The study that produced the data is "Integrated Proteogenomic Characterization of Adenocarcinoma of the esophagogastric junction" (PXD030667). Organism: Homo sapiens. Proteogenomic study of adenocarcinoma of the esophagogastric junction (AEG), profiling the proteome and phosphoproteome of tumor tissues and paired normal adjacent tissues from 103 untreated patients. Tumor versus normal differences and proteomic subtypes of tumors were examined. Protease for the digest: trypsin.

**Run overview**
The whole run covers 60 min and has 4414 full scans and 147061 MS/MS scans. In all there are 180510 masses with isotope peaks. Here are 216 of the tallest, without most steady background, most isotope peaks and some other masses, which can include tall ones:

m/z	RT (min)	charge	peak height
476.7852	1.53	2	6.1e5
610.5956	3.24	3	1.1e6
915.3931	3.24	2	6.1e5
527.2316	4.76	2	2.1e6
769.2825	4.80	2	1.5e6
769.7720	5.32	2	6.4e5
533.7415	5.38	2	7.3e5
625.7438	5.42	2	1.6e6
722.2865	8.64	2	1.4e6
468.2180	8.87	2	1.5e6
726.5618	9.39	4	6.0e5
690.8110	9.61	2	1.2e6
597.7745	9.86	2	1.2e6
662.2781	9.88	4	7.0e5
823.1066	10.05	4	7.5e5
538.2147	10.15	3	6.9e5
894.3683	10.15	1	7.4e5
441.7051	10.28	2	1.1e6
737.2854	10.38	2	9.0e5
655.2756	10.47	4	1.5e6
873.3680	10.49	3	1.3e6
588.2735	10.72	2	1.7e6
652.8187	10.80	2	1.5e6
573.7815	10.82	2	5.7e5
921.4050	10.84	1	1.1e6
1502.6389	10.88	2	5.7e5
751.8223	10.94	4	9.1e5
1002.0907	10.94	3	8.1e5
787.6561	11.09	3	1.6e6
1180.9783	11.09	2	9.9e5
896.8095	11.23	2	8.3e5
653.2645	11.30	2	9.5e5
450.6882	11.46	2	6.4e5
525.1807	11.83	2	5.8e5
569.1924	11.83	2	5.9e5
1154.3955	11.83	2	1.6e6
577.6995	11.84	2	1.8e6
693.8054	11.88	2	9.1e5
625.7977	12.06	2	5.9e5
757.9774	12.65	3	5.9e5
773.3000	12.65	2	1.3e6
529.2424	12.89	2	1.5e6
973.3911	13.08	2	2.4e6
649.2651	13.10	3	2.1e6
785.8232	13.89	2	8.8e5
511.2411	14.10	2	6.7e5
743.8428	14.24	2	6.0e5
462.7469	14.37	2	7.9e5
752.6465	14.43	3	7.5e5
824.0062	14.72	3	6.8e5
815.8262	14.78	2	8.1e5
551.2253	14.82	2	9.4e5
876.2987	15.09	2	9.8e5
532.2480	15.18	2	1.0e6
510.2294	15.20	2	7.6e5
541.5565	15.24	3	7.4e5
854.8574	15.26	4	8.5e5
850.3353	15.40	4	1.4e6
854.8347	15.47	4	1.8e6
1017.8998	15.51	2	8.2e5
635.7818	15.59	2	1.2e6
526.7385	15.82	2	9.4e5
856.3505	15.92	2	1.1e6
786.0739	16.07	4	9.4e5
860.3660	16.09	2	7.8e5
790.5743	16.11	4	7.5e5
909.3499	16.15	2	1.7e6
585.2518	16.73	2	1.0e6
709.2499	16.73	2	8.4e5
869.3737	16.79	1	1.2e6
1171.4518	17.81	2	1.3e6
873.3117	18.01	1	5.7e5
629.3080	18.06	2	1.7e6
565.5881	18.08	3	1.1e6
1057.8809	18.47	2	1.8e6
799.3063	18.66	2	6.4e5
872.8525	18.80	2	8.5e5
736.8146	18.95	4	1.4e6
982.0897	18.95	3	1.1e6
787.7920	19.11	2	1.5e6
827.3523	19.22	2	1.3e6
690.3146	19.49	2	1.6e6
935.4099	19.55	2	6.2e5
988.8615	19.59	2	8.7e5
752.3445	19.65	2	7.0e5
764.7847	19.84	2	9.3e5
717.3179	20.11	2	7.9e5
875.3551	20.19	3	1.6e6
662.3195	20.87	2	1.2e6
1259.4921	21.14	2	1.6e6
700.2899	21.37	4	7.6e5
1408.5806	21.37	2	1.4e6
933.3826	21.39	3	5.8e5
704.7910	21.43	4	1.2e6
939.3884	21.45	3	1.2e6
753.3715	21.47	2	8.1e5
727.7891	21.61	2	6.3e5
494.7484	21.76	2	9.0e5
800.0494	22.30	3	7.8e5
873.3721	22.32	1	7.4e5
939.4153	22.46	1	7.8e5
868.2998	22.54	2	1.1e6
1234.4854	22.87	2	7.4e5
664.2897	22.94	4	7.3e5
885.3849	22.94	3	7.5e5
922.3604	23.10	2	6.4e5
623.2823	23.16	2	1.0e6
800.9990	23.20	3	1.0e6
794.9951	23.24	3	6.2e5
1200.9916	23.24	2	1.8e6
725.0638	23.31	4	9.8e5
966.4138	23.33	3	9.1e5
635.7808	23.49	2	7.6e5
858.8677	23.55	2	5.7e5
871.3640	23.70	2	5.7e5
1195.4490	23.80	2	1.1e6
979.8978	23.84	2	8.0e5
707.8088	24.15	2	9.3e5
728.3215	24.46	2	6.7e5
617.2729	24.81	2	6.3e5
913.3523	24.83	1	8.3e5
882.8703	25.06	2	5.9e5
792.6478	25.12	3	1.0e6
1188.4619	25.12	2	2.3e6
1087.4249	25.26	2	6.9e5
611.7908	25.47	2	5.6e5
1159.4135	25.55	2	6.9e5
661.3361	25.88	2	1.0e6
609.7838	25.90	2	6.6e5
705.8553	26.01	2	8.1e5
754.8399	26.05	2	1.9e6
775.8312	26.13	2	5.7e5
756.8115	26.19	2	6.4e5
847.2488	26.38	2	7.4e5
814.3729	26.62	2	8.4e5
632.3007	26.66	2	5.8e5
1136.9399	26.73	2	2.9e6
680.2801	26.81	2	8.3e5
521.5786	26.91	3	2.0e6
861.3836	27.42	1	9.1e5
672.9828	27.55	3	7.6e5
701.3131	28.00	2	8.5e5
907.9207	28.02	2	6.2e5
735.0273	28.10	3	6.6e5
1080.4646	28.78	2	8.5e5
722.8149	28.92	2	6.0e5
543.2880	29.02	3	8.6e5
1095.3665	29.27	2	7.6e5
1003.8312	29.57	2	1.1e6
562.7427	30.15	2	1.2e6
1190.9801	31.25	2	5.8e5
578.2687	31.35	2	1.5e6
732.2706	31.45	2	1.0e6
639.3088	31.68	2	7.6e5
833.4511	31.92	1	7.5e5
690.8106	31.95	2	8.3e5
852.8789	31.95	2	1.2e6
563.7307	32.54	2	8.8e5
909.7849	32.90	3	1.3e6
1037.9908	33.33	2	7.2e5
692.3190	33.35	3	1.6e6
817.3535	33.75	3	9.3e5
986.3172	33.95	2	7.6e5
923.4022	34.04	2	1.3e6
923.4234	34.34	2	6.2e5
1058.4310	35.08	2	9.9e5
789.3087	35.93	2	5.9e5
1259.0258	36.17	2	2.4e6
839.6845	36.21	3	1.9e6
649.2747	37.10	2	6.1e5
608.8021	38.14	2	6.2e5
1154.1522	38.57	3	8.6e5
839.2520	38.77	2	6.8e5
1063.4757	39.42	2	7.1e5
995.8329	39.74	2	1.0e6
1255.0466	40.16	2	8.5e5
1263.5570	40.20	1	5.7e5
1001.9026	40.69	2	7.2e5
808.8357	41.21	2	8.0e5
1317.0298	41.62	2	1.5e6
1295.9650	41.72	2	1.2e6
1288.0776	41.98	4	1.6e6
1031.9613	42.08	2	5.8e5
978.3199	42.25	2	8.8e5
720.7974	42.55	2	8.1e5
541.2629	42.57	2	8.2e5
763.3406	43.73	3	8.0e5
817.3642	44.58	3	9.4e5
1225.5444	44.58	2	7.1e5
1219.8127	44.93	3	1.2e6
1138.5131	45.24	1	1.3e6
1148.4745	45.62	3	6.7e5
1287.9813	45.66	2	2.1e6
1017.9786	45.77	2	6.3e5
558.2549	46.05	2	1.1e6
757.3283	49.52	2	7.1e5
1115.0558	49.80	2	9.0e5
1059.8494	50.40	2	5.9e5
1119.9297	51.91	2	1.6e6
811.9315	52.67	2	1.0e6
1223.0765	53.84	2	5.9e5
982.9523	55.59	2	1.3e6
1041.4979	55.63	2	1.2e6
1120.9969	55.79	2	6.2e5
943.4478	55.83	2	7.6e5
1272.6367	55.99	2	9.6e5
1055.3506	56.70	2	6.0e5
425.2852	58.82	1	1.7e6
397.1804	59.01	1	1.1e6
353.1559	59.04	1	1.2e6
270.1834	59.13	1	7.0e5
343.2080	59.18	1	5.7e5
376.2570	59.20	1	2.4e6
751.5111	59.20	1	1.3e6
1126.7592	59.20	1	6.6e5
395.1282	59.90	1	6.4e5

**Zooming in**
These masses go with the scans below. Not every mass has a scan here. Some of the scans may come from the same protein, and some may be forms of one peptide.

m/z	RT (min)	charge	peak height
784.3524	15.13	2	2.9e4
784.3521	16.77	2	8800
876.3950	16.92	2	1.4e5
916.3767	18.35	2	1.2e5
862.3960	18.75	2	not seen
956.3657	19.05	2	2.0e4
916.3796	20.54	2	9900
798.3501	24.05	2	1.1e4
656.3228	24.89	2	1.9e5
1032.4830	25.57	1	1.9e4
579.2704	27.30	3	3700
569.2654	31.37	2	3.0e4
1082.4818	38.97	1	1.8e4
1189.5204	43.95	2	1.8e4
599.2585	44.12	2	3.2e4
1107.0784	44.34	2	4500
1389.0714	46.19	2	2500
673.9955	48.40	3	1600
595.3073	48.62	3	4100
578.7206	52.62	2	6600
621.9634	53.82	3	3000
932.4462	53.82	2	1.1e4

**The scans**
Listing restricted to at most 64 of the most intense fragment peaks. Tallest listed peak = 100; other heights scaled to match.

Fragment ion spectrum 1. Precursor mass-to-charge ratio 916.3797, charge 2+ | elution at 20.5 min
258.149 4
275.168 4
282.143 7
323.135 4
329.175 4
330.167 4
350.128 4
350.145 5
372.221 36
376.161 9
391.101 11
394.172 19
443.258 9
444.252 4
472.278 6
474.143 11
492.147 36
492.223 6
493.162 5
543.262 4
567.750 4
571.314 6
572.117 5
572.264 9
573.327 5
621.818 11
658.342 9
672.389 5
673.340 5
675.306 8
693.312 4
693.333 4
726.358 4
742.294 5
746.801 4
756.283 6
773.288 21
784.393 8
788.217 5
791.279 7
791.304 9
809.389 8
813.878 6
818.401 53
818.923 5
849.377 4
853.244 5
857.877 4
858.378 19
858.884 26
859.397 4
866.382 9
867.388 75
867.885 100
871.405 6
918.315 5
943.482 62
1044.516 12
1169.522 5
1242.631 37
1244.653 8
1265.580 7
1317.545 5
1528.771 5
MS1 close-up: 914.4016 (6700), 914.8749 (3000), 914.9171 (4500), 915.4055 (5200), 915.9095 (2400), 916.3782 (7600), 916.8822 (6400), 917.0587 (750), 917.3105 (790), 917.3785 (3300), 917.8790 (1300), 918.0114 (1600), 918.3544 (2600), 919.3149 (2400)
ID: S[+79.9663]PGS[+79.9663]TPTTPTSSQAPQK - 60%; else S[+79.9663]PGST[+79.9663]PTTPTSSQAPQK - 35%
The peaks do not settle the modification site.
Peak labels for the first candidate:
- 258.149: y2-NH3+
- 275.168: y2+
- 372.221: y3+
- 391.101: b4-H3PO4+
- 443.258: y4+
- 492.147: b5-H3PO4+
- 571.314: y5+
- 572.117: b5-H2O+
- 572.264: int(PTSSQA)
- 621.818: y12++
- 658.342: y6+
- 788.217: b7+
- 791.304: b8-H3PO4+
- 867.388: prec-H3PO4++
- 867.885: prec-H3PO4++ M+1
- 943.482: y9+
- 1044.516: y10+
- 1242.631: y12+

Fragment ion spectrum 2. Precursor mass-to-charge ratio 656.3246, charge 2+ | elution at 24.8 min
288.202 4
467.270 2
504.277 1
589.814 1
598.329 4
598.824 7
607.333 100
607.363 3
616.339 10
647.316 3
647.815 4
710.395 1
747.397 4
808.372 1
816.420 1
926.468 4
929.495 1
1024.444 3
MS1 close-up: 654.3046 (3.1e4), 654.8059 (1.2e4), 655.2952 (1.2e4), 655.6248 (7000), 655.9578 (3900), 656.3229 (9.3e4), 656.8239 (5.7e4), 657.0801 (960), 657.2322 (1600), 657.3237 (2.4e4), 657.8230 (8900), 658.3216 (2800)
ID: RQLS[+79.9663]SGVSEIR - 98%
Peak labels:
- 288.202: y2+
- 467.270: b4-H3PO4+
- 504.277: y4+
- 607.333: prec-H3PO4++
- 647.316: prec-H2O++
- 647.815: prec-NH3++
- 710.395: b7-H3PO4+
- 747.397: y7+
- 808.372: b7+
- 816.420: y8-H3PO4+
- 926.468: b9-H3PO4+
- 929.495: y9-H3PO4+
- 1024.444: b9+

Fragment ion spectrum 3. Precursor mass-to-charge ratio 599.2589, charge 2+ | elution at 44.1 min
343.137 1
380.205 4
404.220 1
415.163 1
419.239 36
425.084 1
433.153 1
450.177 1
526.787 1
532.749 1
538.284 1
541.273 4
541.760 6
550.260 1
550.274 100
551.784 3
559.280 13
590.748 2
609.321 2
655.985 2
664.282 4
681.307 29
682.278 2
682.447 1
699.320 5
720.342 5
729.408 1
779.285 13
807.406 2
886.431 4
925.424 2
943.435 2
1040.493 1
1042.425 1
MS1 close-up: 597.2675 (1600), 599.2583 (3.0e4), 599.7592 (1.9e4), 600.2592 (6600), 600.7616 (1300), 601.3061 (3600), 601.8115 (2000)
ID: RGPS[+79.9663]WDPFR - 99%
Peak labels:
- 380.205: b4-H3PO4+
- 419.239: y3+
- 550.274: prec-H3PO4++
- 590.748: prec-NH3++
- 681.307: b6-H3PO4+
- 720.342: y5+
- 779.285: b6+
- 886.431: y7-H3PO4+
- 925.424: b8-H3PO4+
- 943.435: y8-H3PO4+

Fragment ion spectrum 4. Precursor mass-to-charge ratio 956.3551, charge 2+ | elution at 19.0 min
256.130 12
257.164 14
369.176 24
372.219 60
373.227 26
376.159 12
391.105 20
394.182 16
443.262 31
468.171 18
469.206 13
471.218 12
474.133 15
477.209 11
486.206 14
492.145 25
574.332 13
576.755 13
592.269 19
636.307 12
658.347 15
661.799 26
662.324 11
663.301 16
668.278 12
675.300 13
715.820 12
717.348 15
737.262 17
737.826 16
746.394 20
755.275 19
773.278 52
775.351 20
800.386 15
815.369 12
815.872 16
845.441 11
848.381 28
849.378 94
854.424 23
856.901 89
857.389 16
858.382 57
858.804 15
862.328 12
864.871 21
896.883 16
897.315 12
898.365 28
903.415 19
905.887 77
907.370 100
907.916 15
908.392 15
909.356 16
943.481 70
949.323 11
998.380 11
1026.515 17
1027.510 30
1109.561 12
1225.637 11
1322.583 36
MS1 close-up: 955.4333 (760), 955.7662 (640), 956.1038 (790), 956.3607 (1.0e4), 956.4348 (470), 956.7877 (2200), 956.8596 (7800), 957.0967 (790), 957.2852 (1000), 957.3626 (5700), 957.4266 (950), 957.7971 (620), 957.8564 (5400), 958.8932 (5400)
ID: S[+79.9663]PGS[+79.9663]TPTT[+79.9663]PTSSQAPQK - 70%; else S[+79.9663]PGST[+79.9663]PTT[+79.9663]PTSSQAPQK - 20%
The peaks do not settle the modification site.
Peak labels for the first candidate:
- 372.219: y3+
- 391.105: b4-H3PO4+
- 443.262: y4+
- 492.145: b5-H3PO4+
- 658.347: y6+
- 661.799: y12++
- 775.351: y15-H3PO4++
- 907.370: prec-H3PO4++
- 943.481: y9+
- 1026.515: y10-H3PO4+
- 1322.583: y12+

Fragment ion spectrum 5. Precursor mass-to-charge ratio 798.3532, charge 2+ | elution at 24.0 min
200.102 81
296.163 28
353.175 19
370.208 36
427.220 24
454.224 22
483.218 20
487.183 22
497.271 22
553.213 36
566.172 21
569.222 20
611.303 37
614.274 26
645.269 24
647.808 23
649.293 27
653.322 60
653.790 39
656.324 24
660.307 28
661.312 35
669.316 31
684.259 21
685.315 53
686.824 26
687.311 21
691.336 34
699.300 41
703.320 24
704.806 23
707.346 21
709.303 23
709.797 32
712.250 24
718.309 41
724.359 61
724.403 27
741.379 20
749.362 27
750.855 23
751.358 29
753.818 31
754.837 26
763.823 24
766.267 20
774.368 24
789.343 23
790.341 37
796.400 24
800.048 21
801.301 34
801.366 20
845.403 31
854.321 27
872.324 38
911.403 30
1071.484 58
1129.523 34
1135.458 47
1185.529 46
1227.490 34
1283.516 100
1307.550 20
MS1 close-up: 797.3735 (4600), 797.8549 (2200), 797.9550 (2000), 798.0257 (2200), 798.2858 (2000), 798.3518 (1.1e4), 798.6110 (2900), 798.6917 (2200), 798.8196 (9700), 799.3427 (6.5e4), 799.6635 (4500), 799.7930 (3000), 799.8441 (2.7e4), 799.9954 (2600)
ID: AQLGGPEAAKS[+79.9663]DETAA - 75%; else AQLGGPEAAKSDET[+79.9663]AA - 25%
The peaks do not settle the modification site.
Peak labels for the first candidate:
- 200.102: b2+
- 296.163: b3-NH3+
- 370.208: b4+
- 497.271: int(PEAAK)
- 653.322: b7+
- 669.316: b14-H3PO4++
- 703.320: y7-H3PO4+
- 709.303: b14-H2O++
- 709.797: b14-NH3++
- 718.309: b14++
- 724.359: b8+
- 749.362: prec-H3PO4++
- 753.818: b15++
- 774.368: y8-H3PO4+
- 789.343: prec-H2O++
- 801.301: y7+
- 845.403: y9-H3PO4+
- 854.321: y8-H2O+
- 1071.484: y11-H3PO4+
- 1185.529: y13-H3PO4+
- 1283.516: y13+

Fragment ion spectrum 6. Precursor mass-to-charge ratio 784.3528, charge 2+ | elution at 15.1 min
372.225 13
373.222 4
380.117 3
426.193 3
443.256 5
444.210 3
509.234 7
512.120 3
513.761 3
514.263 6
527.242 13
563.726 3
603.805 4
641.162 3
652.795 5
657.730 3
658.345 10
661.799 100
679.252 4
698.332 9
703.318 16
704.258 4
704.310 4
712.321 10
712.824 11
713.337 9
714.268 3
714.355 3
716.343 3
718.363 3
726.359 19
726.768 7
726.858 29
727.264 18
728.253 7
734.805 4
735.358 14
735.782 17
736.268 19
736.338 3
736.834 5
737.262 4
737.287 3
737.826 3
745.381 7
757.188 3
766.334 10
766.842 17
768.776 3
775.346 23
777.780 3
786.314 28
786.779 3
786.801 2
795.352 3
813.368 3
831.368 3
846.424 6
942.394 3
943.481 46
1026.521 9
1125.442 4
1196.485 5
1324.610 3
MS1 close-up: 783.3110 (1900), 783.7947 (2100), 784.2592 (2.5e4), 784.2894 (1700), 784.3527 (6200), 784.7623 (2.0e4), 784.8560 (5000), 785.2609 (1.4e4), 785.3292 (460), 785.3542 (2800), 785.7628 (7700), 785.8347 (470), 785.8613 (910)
ID: GSTPTT[+79.9663]PTSSQAPQK - 98%
Peak labels:
- 372.225: y3+
- 426.193: b5-H2O+
- 443.256: y4+
- 444.210: b5+
- 513.761: y10-H3PO4++
- 527.242: b6-H3PO4+
- 652.795: y12-H2O++
- 658.345: y6+
- 661.799: y12++
- 703.318: y13-H2O++
- 704.258: b7-H2O+
- 712.321: y13++
- 712.824: y13++ M+1
- 735.358: prec-H3PO4++
- 745.381: y7+
- 775.346: prec-H2O++
- 846.424: y8+
- 943.481: y9+
- 1026.521: y10-H3PO4+
- 1125.442: b11+
- 1196.485: b12+

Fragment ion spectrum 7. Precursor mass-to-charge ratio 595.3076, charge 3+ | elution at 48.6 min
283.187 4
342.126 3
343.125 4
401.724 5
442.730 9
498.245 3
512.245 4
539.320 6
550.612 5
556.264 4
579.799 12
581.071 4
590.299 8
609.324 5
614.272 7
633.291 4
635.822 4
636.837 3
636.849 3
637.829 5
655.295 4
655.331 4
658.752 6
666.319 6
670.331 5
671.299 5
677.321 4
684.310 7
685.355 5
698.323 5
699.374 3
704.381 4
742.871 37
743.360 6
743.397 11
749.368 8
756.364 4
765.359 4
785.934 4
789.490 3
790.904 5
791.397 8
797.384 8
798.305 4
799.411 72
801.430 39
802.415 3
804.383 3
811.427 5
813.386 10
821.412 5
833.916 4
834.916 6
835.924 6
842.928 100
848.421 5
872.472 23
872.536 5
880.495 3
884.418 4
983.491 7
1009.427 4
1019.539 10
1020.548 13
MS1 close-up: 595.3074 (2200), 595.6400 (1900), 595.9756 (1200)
ID: VSLDVNHFAPDELTVK - 99%
Peak labels:
- 342.126: int(PDE)
- 498.245: int(VNHF)
- 635.822: y11++
- 655.331: int(PDELTV)
- 685.355: y12++
- 704.381: y6+
- 742.871: y13++
- 790.904: y14-NH3++
- 799.411: y14++
- 801.430: y7+
- 833.916: y15-H2O++
- 842.928: y15++
- 872.472: y8+
- 983.491: b9+
- 1019.539: y9+
- 1020.548: y9+ M+1

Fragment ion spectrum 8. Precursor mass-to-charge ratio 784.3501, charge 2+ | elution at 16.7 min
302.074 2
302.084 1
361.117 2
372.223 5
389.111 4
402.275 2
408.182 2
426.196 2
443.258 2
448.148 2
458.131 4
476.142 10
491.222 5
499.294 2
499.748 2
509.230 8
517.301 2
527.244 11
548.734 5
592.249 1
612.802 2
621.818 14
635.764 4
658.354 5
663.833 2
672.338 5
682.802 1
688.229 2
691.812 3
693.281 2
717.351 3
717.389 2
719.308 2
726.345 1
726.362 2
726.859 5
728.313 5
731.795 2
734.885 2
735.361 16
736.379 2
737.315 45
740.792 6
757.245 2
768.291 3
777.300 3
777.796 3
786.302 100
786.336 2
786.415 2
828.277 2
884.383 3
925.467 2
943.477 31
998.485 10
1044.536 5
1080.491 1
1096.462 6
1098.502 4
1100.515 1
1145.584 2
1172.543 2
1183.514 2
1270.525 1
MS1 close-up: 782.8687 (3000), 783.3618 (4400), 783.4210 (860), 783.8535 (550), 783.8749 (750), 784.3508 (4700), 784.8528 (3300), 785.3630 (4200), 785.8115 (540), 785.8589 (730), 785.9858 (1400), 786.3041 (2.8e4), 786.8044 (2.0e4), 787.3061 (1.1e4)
Same precursor as scan 6, but 2 min later. A modification may sit on another residue here, which would move the fragments between the two sites. The peaks in common include that scan's y3+, y4+, y6+ and y9+.
ID: GS[+79.9663]TPTTPTSSQAPQK - 70%; else GST[+79.9663]PTTPTSSQAPQK - 30%
The peaks do not settle the modification site.
Peak labels for the first candidate:
- 372.223: y3+
- 426.196: b5-H3PO4+
- 443.258: y4+
- 527.244: b6-H3PO4+
- 612.802: y12-H2O++
- 621.818: y12++
- 658.354: y6+
- 663.833: y13-NH3++
- 672.338: y13++
- 735.361: prec-H3PO4++
- 925.467: y9-H2O+
- 943.477: y9+
- 1044.536: y10+
- 1098.502: b12-H3PO4+
- 1145.584: y11+

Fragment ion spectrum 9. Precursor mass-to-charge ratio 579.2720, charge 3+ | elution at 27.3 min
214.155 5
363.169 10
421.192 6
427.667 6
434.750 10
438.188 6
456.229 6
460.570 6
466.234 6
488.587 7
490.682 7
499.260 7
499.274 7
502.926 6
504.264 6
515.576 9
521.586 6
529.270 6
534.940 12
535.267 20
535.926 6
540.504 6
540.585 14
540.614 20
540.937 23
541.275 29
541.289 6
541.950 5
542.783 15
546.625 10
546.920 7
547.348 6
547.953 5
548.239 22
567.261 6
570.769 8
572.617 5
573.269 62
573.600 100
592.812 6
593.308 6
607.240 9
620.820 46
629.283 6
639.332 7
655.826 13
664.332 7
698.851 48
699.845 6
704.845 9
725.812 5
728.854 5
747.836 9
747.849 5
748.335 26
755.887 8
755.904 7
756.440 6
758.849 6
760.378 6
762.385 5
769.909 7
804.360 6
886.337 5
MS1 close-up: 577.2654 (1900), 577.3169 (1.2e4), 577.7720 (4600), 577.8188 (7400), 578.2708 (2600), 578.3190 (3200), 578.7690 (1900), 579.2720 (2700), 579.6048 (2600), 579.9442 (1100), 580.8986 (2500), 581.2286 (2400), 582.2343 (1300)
ID: QLS[+79.9663]SGVSEIRHTADR - 65%; else QLSS[+79.9663]GVSEIRHTADR - 25%
The peaks do not settle the modification site.
Peak labels for the first candidate:
- 214.155: a2+
- 499.260: y8++
- 542.783: y9++
- 573.269: prec-H2O+++
- 573.600: prec-NH3+++
- 620.820: y11++
- 629.283: b11-NH3++
- 639.332: b12-H3PO4++
- 655.826: y12-NH3++
- 664.332: y12++
- 698.851: y13-H3PO4++
- 747.836: y13++

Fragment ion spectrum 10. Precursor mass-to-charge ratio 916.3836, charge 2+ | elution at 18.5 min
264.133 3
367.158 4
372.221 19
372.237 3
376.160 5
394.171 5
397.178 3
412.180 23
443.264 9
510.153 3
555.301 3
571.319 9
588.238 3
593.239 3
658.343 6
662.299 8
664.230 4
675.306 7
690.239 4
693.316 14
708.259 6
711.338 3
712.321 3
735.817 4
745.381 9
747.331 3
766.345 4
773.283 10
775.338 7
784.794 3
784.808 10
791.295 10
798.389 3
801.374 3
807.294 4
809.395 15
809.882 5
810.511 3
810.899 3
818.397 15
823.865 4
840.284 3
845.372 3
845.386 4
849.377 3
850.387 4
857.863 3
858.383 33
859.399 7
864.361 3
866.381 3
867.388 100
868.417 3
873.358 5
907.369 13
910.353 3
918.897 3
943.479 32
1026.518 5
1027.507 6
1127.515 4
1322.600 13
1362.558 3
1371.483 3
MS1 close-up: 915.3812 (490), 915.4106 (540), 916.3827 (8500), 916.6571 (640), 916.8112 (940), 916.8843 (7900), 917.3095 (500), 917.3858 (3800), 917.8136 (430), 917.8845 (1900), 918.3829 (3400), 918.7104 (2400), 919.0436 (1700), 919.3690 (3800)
Against scan 6, this peptide measures about 264.06 Da heavier. The peaks in common include that scan's y3+, y4+, y6+, y7+, y9+ and y13++. Shifted by that mass: that scan's b5+ to 708.259 (b7+ here).
ID: SPGS[+79.9663]TPTT[+79.9663]PTSSQAPQK - 70%; else S[+79.9663]PGSTPTT[+79.9663]PTSSQAPQK - 10%; else SPGST[+79.9663]PTT[+79.9663]PTSSQAPQK - 10%
The peaks do not settle the modification site.
Peak labels for the first candidate:
- 372.221: y3+
- 412.180: b5-H3PO4+
- 443.264: y4+
- 510.153: b5+
- 571.319: y5+
- 658.343: y6+
- 690.239: b7-H2O+
- 708.259: b7+
- 712.321: y13++
- 745.381: y7+
- 775.338: y15-H3PO4++
- 791.295: b8-H3PO4+
- 823.865: y16-H3PO4++
- 864.361: y16-NH3++
- 867.388: prec-H3PO4++
- 907.369: prec-H2O++
- 943.479: y9+
- 1026.518: y10-H3PO4+
- 1322.600: y12+
- 1362.558: b14-H3PO4+
- 1371.483: b13-H2O+

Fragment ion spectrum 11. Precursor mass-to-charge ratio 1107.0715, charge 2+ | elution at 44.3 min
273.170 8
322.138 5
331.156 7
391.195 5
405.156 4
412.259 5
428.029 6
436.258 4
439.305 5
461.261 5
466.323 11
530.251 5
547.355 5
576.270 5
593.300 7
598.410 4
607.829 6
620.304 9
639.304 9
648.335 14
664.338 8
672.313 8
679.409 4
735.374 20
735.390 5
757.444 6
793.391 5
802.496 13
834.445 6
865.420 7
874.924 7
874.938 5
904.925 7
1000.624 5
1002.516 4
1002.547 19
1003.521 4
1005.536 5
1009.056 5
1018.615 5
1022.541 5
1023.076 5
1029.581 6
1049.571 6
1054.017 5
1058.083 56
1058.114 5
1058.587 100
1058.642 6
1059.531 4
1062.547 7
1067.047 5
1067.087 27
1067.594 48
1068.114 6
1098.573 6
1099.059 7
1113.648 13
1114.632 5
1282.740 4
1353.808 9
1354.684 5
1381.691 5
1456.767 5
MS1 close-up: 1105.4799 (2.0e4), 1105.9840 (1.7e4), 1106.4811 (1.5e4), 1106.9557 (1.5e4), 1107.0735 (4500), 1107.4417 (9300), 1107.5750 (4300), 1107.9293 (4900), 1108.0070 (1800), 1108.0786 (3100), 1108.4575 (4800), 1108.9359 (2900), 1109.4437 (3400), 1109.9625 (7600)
ID: VRPLPPAAIES[+79.9663]PAVAAPAYSR - 90%
Peak labels:
- 322.138: int(AYS)
- 576.270: y5-NH3+
- 593.300: y5+
- 664.338: y6+
- 735.374: y7+
- 802.496: b8+
- 834.445: y8+
- 865.420: y17-H2O++
- 1002.547: y10+
- 1058.083: prec-H3PO4++
- 1058.587: prec-H3PO4++ M+1
- 1098.573: prec-NH3++
- 1113.648: b11-H3PO4+

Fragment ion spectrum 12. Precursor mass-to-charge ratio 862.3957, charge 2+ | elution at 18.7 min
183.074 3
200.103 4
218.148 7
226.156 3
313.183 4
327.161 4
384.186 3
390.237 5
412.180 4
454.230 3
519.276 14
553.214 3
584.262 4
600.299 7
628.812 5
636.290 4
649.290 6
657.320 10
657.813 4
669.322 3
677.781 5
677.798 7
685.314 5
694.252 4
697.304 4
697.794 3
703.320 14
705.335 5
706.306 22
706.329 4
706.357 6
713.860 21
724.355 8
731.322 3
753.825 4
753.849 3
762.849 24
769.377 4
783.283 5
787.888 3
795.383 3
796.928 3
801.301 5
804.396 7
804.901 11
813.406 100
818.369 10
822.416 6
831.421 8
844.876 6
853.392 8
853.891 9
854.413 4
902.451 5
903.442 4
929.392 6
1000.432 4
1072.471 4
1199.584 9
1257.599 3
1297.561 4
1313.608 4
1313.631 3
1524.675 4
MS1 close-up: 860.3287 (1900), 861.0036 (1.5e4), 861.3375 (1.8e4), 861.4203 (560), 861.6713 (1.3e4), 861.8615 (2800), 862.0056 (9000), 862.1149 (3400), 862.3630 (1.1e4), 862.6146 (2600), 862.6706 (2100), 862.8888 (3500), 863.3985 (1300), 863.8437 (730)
ID: AQLGGPEAAKS[+79.9663]DETAAK - 99%
Peak labels:
- 183.074: b2-NH3+
- 200.103: b2+
- 218.148: y2+
- 313.183: b3+
- 390.237: y4+
- 519.276: y5+
- 600.299: y12-H3PO4++
- 628.812: y13-H3PO4++
- 636.290: b7-NH3+
- 649.290: y12++
- 657.320: y14-H3PO4++
- 669.322: b14-H3PO4++
- 677.798: y13++
- 697.304: y14-H2O++
- 697.794: y14-NH3++
- 703.320: y7-H3PO4+
- 706.306: y14++
- 706.357: b8-H2O+
- 713.860: y15-H3PO4++
- 724.355: b8+
- 753.825: b15++
- 753.849: y15-H2O++
- 762.849: y15++
- 783.283: y7-H2O+
- 801.301: y7+
- 813.406: prec-H3PO4++
- 818.369: y16-NH3++
- 831.421: y8-H3PO4+
- 853.392: prec-H2O++
- 853.891: prec-NH3++
- 902.451: y9-H3PO4+
- 929.392: y8+
- 1000.432: y9+
- 1072.471: b11-H2O+
- 1199.584: y12-H3PO4+
- 1297.561: y12+
- 1313.631: y14-H3PO4+
- 1524.675: y15+

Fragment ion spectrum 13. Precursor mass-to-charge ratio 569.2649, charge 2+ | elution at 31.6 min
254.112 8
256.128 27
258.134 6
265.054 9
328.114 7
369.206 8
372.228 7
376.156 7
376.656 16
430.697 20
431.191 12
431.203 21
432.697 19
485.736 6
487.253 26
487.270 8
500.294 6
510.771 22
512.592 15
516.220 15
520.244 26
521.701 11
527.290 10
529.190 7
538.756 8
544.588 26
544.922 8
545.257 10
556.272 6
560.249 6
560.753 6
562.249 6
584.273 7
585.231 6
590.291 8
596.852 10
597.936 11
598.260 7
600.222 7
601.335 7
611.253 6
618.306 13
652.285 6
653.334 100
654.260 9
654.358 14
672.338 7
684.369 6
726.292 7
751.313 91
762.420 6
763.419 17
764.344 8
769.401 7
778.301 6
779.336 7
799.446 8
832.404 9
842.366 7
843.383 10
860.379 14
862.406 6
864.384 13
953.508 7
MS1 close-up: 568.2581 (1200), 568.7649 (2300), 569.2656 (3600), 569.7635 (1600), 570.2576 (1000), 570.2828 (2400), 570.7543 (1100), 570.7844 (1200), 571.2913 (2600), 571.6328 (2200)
ID: SSVLPS[+79.9663]PSAGR - 70%; else another sequence or form - 30%
Peak labels:
- 256.128: b3-H2O+
- 369.206: b4-H2O+
- 376.156: y7++
- 432.697: y8++
- 487.270: y5+
- 556.272: y6-H3PO4+
- 560.249: prec-H2O++
- 560.753: prec-NH3++
- 653.334: y7-H3PO4+
- 654.260: y6+
- 751.313: y7+
- 864.384: y8+

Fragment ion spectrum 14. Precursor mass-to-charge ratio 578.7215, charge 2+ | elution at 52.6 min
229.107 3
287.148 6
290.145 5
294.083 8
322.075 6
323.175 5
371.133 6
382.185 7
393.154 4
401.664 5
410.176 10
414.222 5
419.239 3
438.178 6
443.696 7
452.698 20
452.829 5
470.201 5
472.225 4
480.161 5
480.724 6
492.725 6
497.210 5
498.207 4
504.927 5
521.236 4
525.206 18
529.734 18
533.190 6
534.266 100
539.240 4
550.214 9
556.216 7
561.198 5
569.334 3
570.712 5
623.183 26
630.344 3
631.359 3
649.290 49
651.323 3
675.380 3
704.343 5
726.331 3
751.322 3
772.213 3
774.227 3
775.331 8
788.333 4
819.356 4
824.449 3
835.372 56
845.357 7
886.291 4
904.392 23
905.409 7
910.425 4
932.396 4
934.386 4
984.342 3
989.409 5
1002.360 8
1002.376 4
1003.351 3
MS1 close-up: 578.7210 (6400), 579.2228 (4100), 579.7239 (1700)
ID: GPS[+79.9663]WDPFRD - 99%
Peak labels:
- 290.145: y2+
- 294.083: a3+
- 322.075: b3+
- 410.176: b4-H3PO4+
- 452.698: y7-H3PO4++
- 525.206: b5-H3PO4+
- 529.734: prec-H3PO4++
- 534.266: y4+
- 550.214: y8++
- 623.183: b5+
- 649.290: y5+
- 835.372: y6+
- 904.392: y7-H3PO4+
- 1002.376: y7+

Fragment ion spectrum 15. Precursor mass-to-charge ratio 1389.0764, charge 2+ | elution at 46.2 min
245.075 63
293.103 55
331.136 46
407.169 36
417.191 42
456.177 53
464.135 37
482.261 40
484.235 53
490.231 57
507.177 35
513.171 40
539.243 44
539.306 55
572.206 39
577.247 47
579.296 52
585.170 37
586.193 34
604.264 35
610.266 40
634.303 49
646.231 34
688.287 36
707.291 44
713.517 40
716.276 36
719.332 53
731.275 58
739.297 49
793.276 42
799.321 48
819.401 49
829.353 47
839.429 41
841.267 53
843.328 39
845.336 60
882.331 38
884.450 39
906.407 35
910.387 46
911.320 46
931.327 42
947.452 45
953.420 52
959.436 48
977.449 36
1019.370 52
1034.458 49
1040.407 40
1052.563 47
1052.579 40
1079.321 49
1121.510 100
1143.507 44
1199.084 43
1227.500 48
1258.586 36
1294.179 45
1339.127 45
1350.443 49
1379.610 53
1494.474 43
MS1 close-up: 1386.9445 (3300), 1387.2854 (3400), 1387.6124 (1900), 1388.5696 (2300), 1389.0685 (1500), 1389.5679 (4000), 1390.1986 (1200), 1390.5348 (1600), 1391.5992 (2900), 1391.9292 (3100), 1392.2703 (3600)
ID: YYEDLDEVSSTSS[+79.9663]VSQSLESEDAR at M+1 - 20%; else YYEDLDEVSSTS[+79.9663]SVSQSLESEDAR at M+1 - 20%; else YYEDLDEVSS[+79.9663]TSSVSQSLESEDAR at M+1 - 10%; else YYEDLDEVS[+79.9663]STSSVSQSLESEDAR at M+1 - 5%; else another sequence or form - 45%
The peaks do not settle the modification site.
Peak labels for the first candidate:
- 456.177: b3+
- 490.231: y4+
- 577.247: y5+
- 688.287: y6-H2O+
- 799.321: b6+
- 906.407: y8+
- 1034.458: y9+
- 1121.510: y10+

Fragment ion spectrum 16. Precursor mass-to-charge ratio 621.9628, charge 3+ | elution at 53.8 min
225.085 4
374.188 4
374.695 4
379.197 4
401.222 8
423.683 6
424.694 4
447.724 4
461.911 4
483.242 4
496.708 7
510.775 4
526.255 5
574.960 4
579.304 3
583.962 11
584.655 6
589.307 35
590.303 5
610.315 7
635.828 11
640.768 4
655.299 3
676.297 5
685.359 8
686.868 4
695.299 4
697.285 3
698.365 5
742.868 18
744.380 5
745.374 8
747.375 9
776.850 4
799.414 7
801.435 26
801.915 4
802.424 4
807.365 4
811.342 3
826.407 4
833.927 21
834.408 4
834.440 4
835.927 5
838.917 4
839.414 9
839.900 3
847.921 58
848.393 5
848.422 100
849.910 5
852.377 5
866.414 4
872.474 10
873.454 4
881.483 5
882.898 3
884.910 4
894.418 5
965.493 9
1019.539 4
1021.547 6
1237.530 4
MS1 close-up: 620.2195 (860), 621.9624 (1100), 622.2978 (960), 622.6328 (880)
Relative to scan 7, the neutral mass is about 79.97 Da heavier. Recurring here: scan 7's y7+, y8+, y9+, y11++, y12++, y13++ and y14++. Moved by the same mass, divided by the ion's charge: that scan's y15++ to 882.898.
ID: VS[+79.9663]LDVNHFAPDELTVK - 99%
Peak labels:
- 374.188: b7-H3PO4++
- 401.222: y7++
- 447.724: b8-H3PO4++
- 483.242: b9-H3PO4++
- 496.708: b8++
- 589.307: prec-H3PO4+++
- 610.315: b6-H3PO4+
- 635.828: y11++
- 685.359: y12++
- 742.868: y13++
- 747.375: b7-H3PO4+
- 799.414: y14++
- 801.435: y7+
- 833.927: y15-H3PO4++
- 872.474: y8+
- 882.898: y15++
- 965.493: b9-H3PO4+
- 1019.539: y9+

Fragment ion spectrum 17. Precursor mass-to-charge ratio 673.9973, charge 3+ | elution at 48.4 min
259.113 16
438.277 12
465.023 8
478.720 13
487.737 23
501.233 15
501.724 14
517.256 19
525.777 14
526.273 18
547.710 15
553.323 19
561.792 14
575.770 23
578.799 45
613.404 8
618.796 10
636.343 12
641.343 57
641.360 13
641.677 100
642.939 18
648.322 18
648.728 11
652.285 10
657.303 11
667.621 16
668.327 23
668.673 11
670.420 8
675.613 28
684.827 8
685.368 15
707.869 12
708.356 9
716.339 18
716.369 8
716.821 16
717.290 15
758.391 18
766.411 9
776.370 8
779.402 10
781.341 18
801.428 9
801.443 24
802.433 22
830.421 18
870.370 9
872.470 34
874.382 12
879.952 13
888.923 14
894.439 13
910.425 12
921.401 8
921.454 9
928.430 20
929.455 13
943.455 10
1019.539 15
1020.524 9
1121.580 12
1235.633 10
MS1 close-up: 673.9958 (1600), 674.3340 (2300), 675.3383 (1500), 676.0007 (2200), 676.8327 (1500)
Compared with scan 16, this peptide measures about 156.10 Da heavier. Shared peaks include scan 16's y7+, y8+, y9+ and y12++.
ID: RVS[+79.9663]LDVNHFAPDELTVK - 90%
Peak labels:
- 438.277: b4-H3PO4+
- 501.233: b8++
- 525.777: b9-H3PO4++
- 578.799: y10++
- 641.343: prec-H3PO4+++
- 641.677: prec-H3PO4+++ M+1
- 668.327: prec-NH3+++
- 685.368: y12++
- 766.411: b7-H3PO4+
- 801.428: y7+
- 872.470: y8+
- 928.430: b16-H2O++
- 1019.539: y9+
- 1121.580: b10-H3PO4+

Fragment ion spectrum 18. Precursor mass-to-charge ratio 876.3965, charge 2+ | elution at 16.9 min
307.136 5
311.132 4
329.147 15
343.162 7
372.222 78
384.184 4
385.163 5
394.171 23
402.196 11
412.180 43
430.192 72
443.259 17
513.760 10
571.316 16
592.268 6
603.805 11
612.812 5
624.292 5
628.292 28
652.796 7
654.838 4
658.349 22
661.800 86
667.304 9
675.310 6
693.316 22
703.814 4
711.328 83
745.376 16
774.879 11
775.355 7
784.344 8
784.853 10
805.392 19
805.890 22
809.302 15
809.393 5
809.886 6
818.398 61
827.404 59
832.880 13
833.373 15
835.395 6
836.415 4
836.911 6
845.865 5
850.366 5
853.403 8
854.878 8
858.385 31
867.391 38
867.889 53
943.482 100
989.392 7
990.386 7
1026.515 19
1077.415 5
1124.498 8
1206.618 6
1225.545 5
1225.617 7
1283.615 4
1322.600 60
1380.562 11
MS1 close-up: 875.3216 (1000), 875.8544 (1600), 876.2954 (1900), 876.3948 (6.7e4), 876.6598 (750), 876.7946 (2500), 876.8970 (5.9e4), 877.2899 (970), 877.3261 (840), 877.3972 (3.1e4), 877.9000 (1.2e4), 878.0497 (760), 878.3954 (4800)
Against scan 6, the neutral mass is about 184.09 Da heavier. The peaks in common include that scan's y3+, y4+, y6+, y7+, y9+ and y12++. Moved by the same mass: that scan's b5+ to 628.292 (b7+ here), b12+ to 1380.562 (b14+ here).
ID: SPGSTPTT[+79.9663]PTSSQAPQK - 99%
Peak labels:
- 311.132: b4-H2O+
- 329.147: b4+
- 343.162: int(PGST)
- 372.222: y3+
- 384.184: int(SQAP)
- 402.196: a5+
- 412.180: b5-H2O+
- 430.192: b5+
- 443.259: y4+
- 513.760: y10-H3PO4++
- 571.316: y5+
- 612.812: y12-H3PO4++
- 628.292: b7+
- 652.796: y12-H2O++
- 658.349: y6+
- 661.800: y12++
- 703.814: y13-NH3++
- 711.328: b8-H3PO4+
- 745.376: y7+
- 775.355: y15-H2O++
- 784.344: y15++
- 809.302: b8+
- 827.404: prec-H3PO4++
- 832.880: y16++
- 867.391: prec-H2O++
- 867.889: prec-NH3++
- 943.482: y9+
- 989.392: b10-H2O+
- 990.386: b10-H2O+ M+1
- 1026.515: y10-H3PO4+
- 1124.498: y10+
- 1225.545: y11+
- 1322.600: y12+
- 1380.562: b14+

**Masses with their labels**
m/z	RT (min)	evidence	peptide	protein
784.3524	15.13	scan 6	GSTPTT[+79.9663]PTSSQAPQK	NUP214
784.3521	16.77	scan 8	GS[+79.9663]TPTTPTSSQAPQK (site uncertain)	NUP214
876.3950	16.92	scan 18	SPGSTPTT[+79.9663]PTSSQAPQK	NUP214
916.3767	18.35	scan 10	SPGS[+79.9663]TPTT[+79.9663]PTSSQAPQK (site uncertain)	NUP214
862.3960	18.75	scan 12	AQLGGPEAAKS[+79.9663]DETAAK	HSPB1
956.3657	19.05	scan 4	S[+79.9663]PGS[+79.9663]TPTT[+79.9663]PTSSQAPQK (site uncertain)	NUP214
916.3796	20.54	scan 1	S[+79.9663]PGS[+79.9663]TPTTPTSSQAPQK (site uncertain)	NUP214
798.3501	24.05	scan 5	AQLGGPEAAKS[+79.9663]DETAA (site uncertain)	HSPB1
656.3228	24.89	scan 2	RQLS[+79.9663]SGVSEIR	HSPB1
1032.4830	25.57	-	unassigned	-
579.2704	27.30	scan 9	QLS[+79.9663]SGVSEIRHTADR (site uncertain)	HSPB1
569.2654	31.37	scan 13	SSVLPS[+79.9663]PSAGR (uncertain)	a variant or close relative of NUP214, if the peptide is right
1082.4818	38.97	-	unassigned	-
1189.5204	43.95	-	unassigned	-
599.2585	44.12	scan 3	RGPS[+79.9663]WDPFR	HSPB1
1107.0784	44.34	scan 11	VRPLPPAAIES[+79.9663]PAVAAPAYSR	HSPB1
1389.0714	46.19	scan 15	YYEDLDEVSSTSS[+79.9663]VSQSLESEDAR at M+1 (only a guess)	NUP214, if the peptide is right
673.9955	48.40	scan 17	RVS[+79.9663]LDVNHFAPDELTVK	HSPB1
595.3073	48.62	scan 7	VSLDVNHFAPDELTVK	HSPB1
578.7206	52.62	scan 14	GPS[+79.9663]WDPFRD	HSPB1
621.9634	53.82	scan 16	VS[+79.9663]LDVNHFAPDELTVK	HSPB1
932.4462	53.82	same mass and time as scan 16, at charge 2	VS[+79.9663]LDVNHFAPDELTVK	HSPB1

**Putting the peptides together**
- Scans 1, 4, 6, 8, 10 and 18: 2 peptides of Nuclear pore complex protein Nup214 (NUP214, P35658). These scans cover residues 430-446 of its 2090 residues. Scans 13 and 15 may belong here too.
- Scans 2, 3, 5, 7, 9, 11, 12, 14, 16 and 17: 9 peptides of Heat shock protein beta-1 (HSPB1, P04792). These scans cover residues 12-21, 55-75, 79-94, 96-112 and 189-205 of its 205 residues.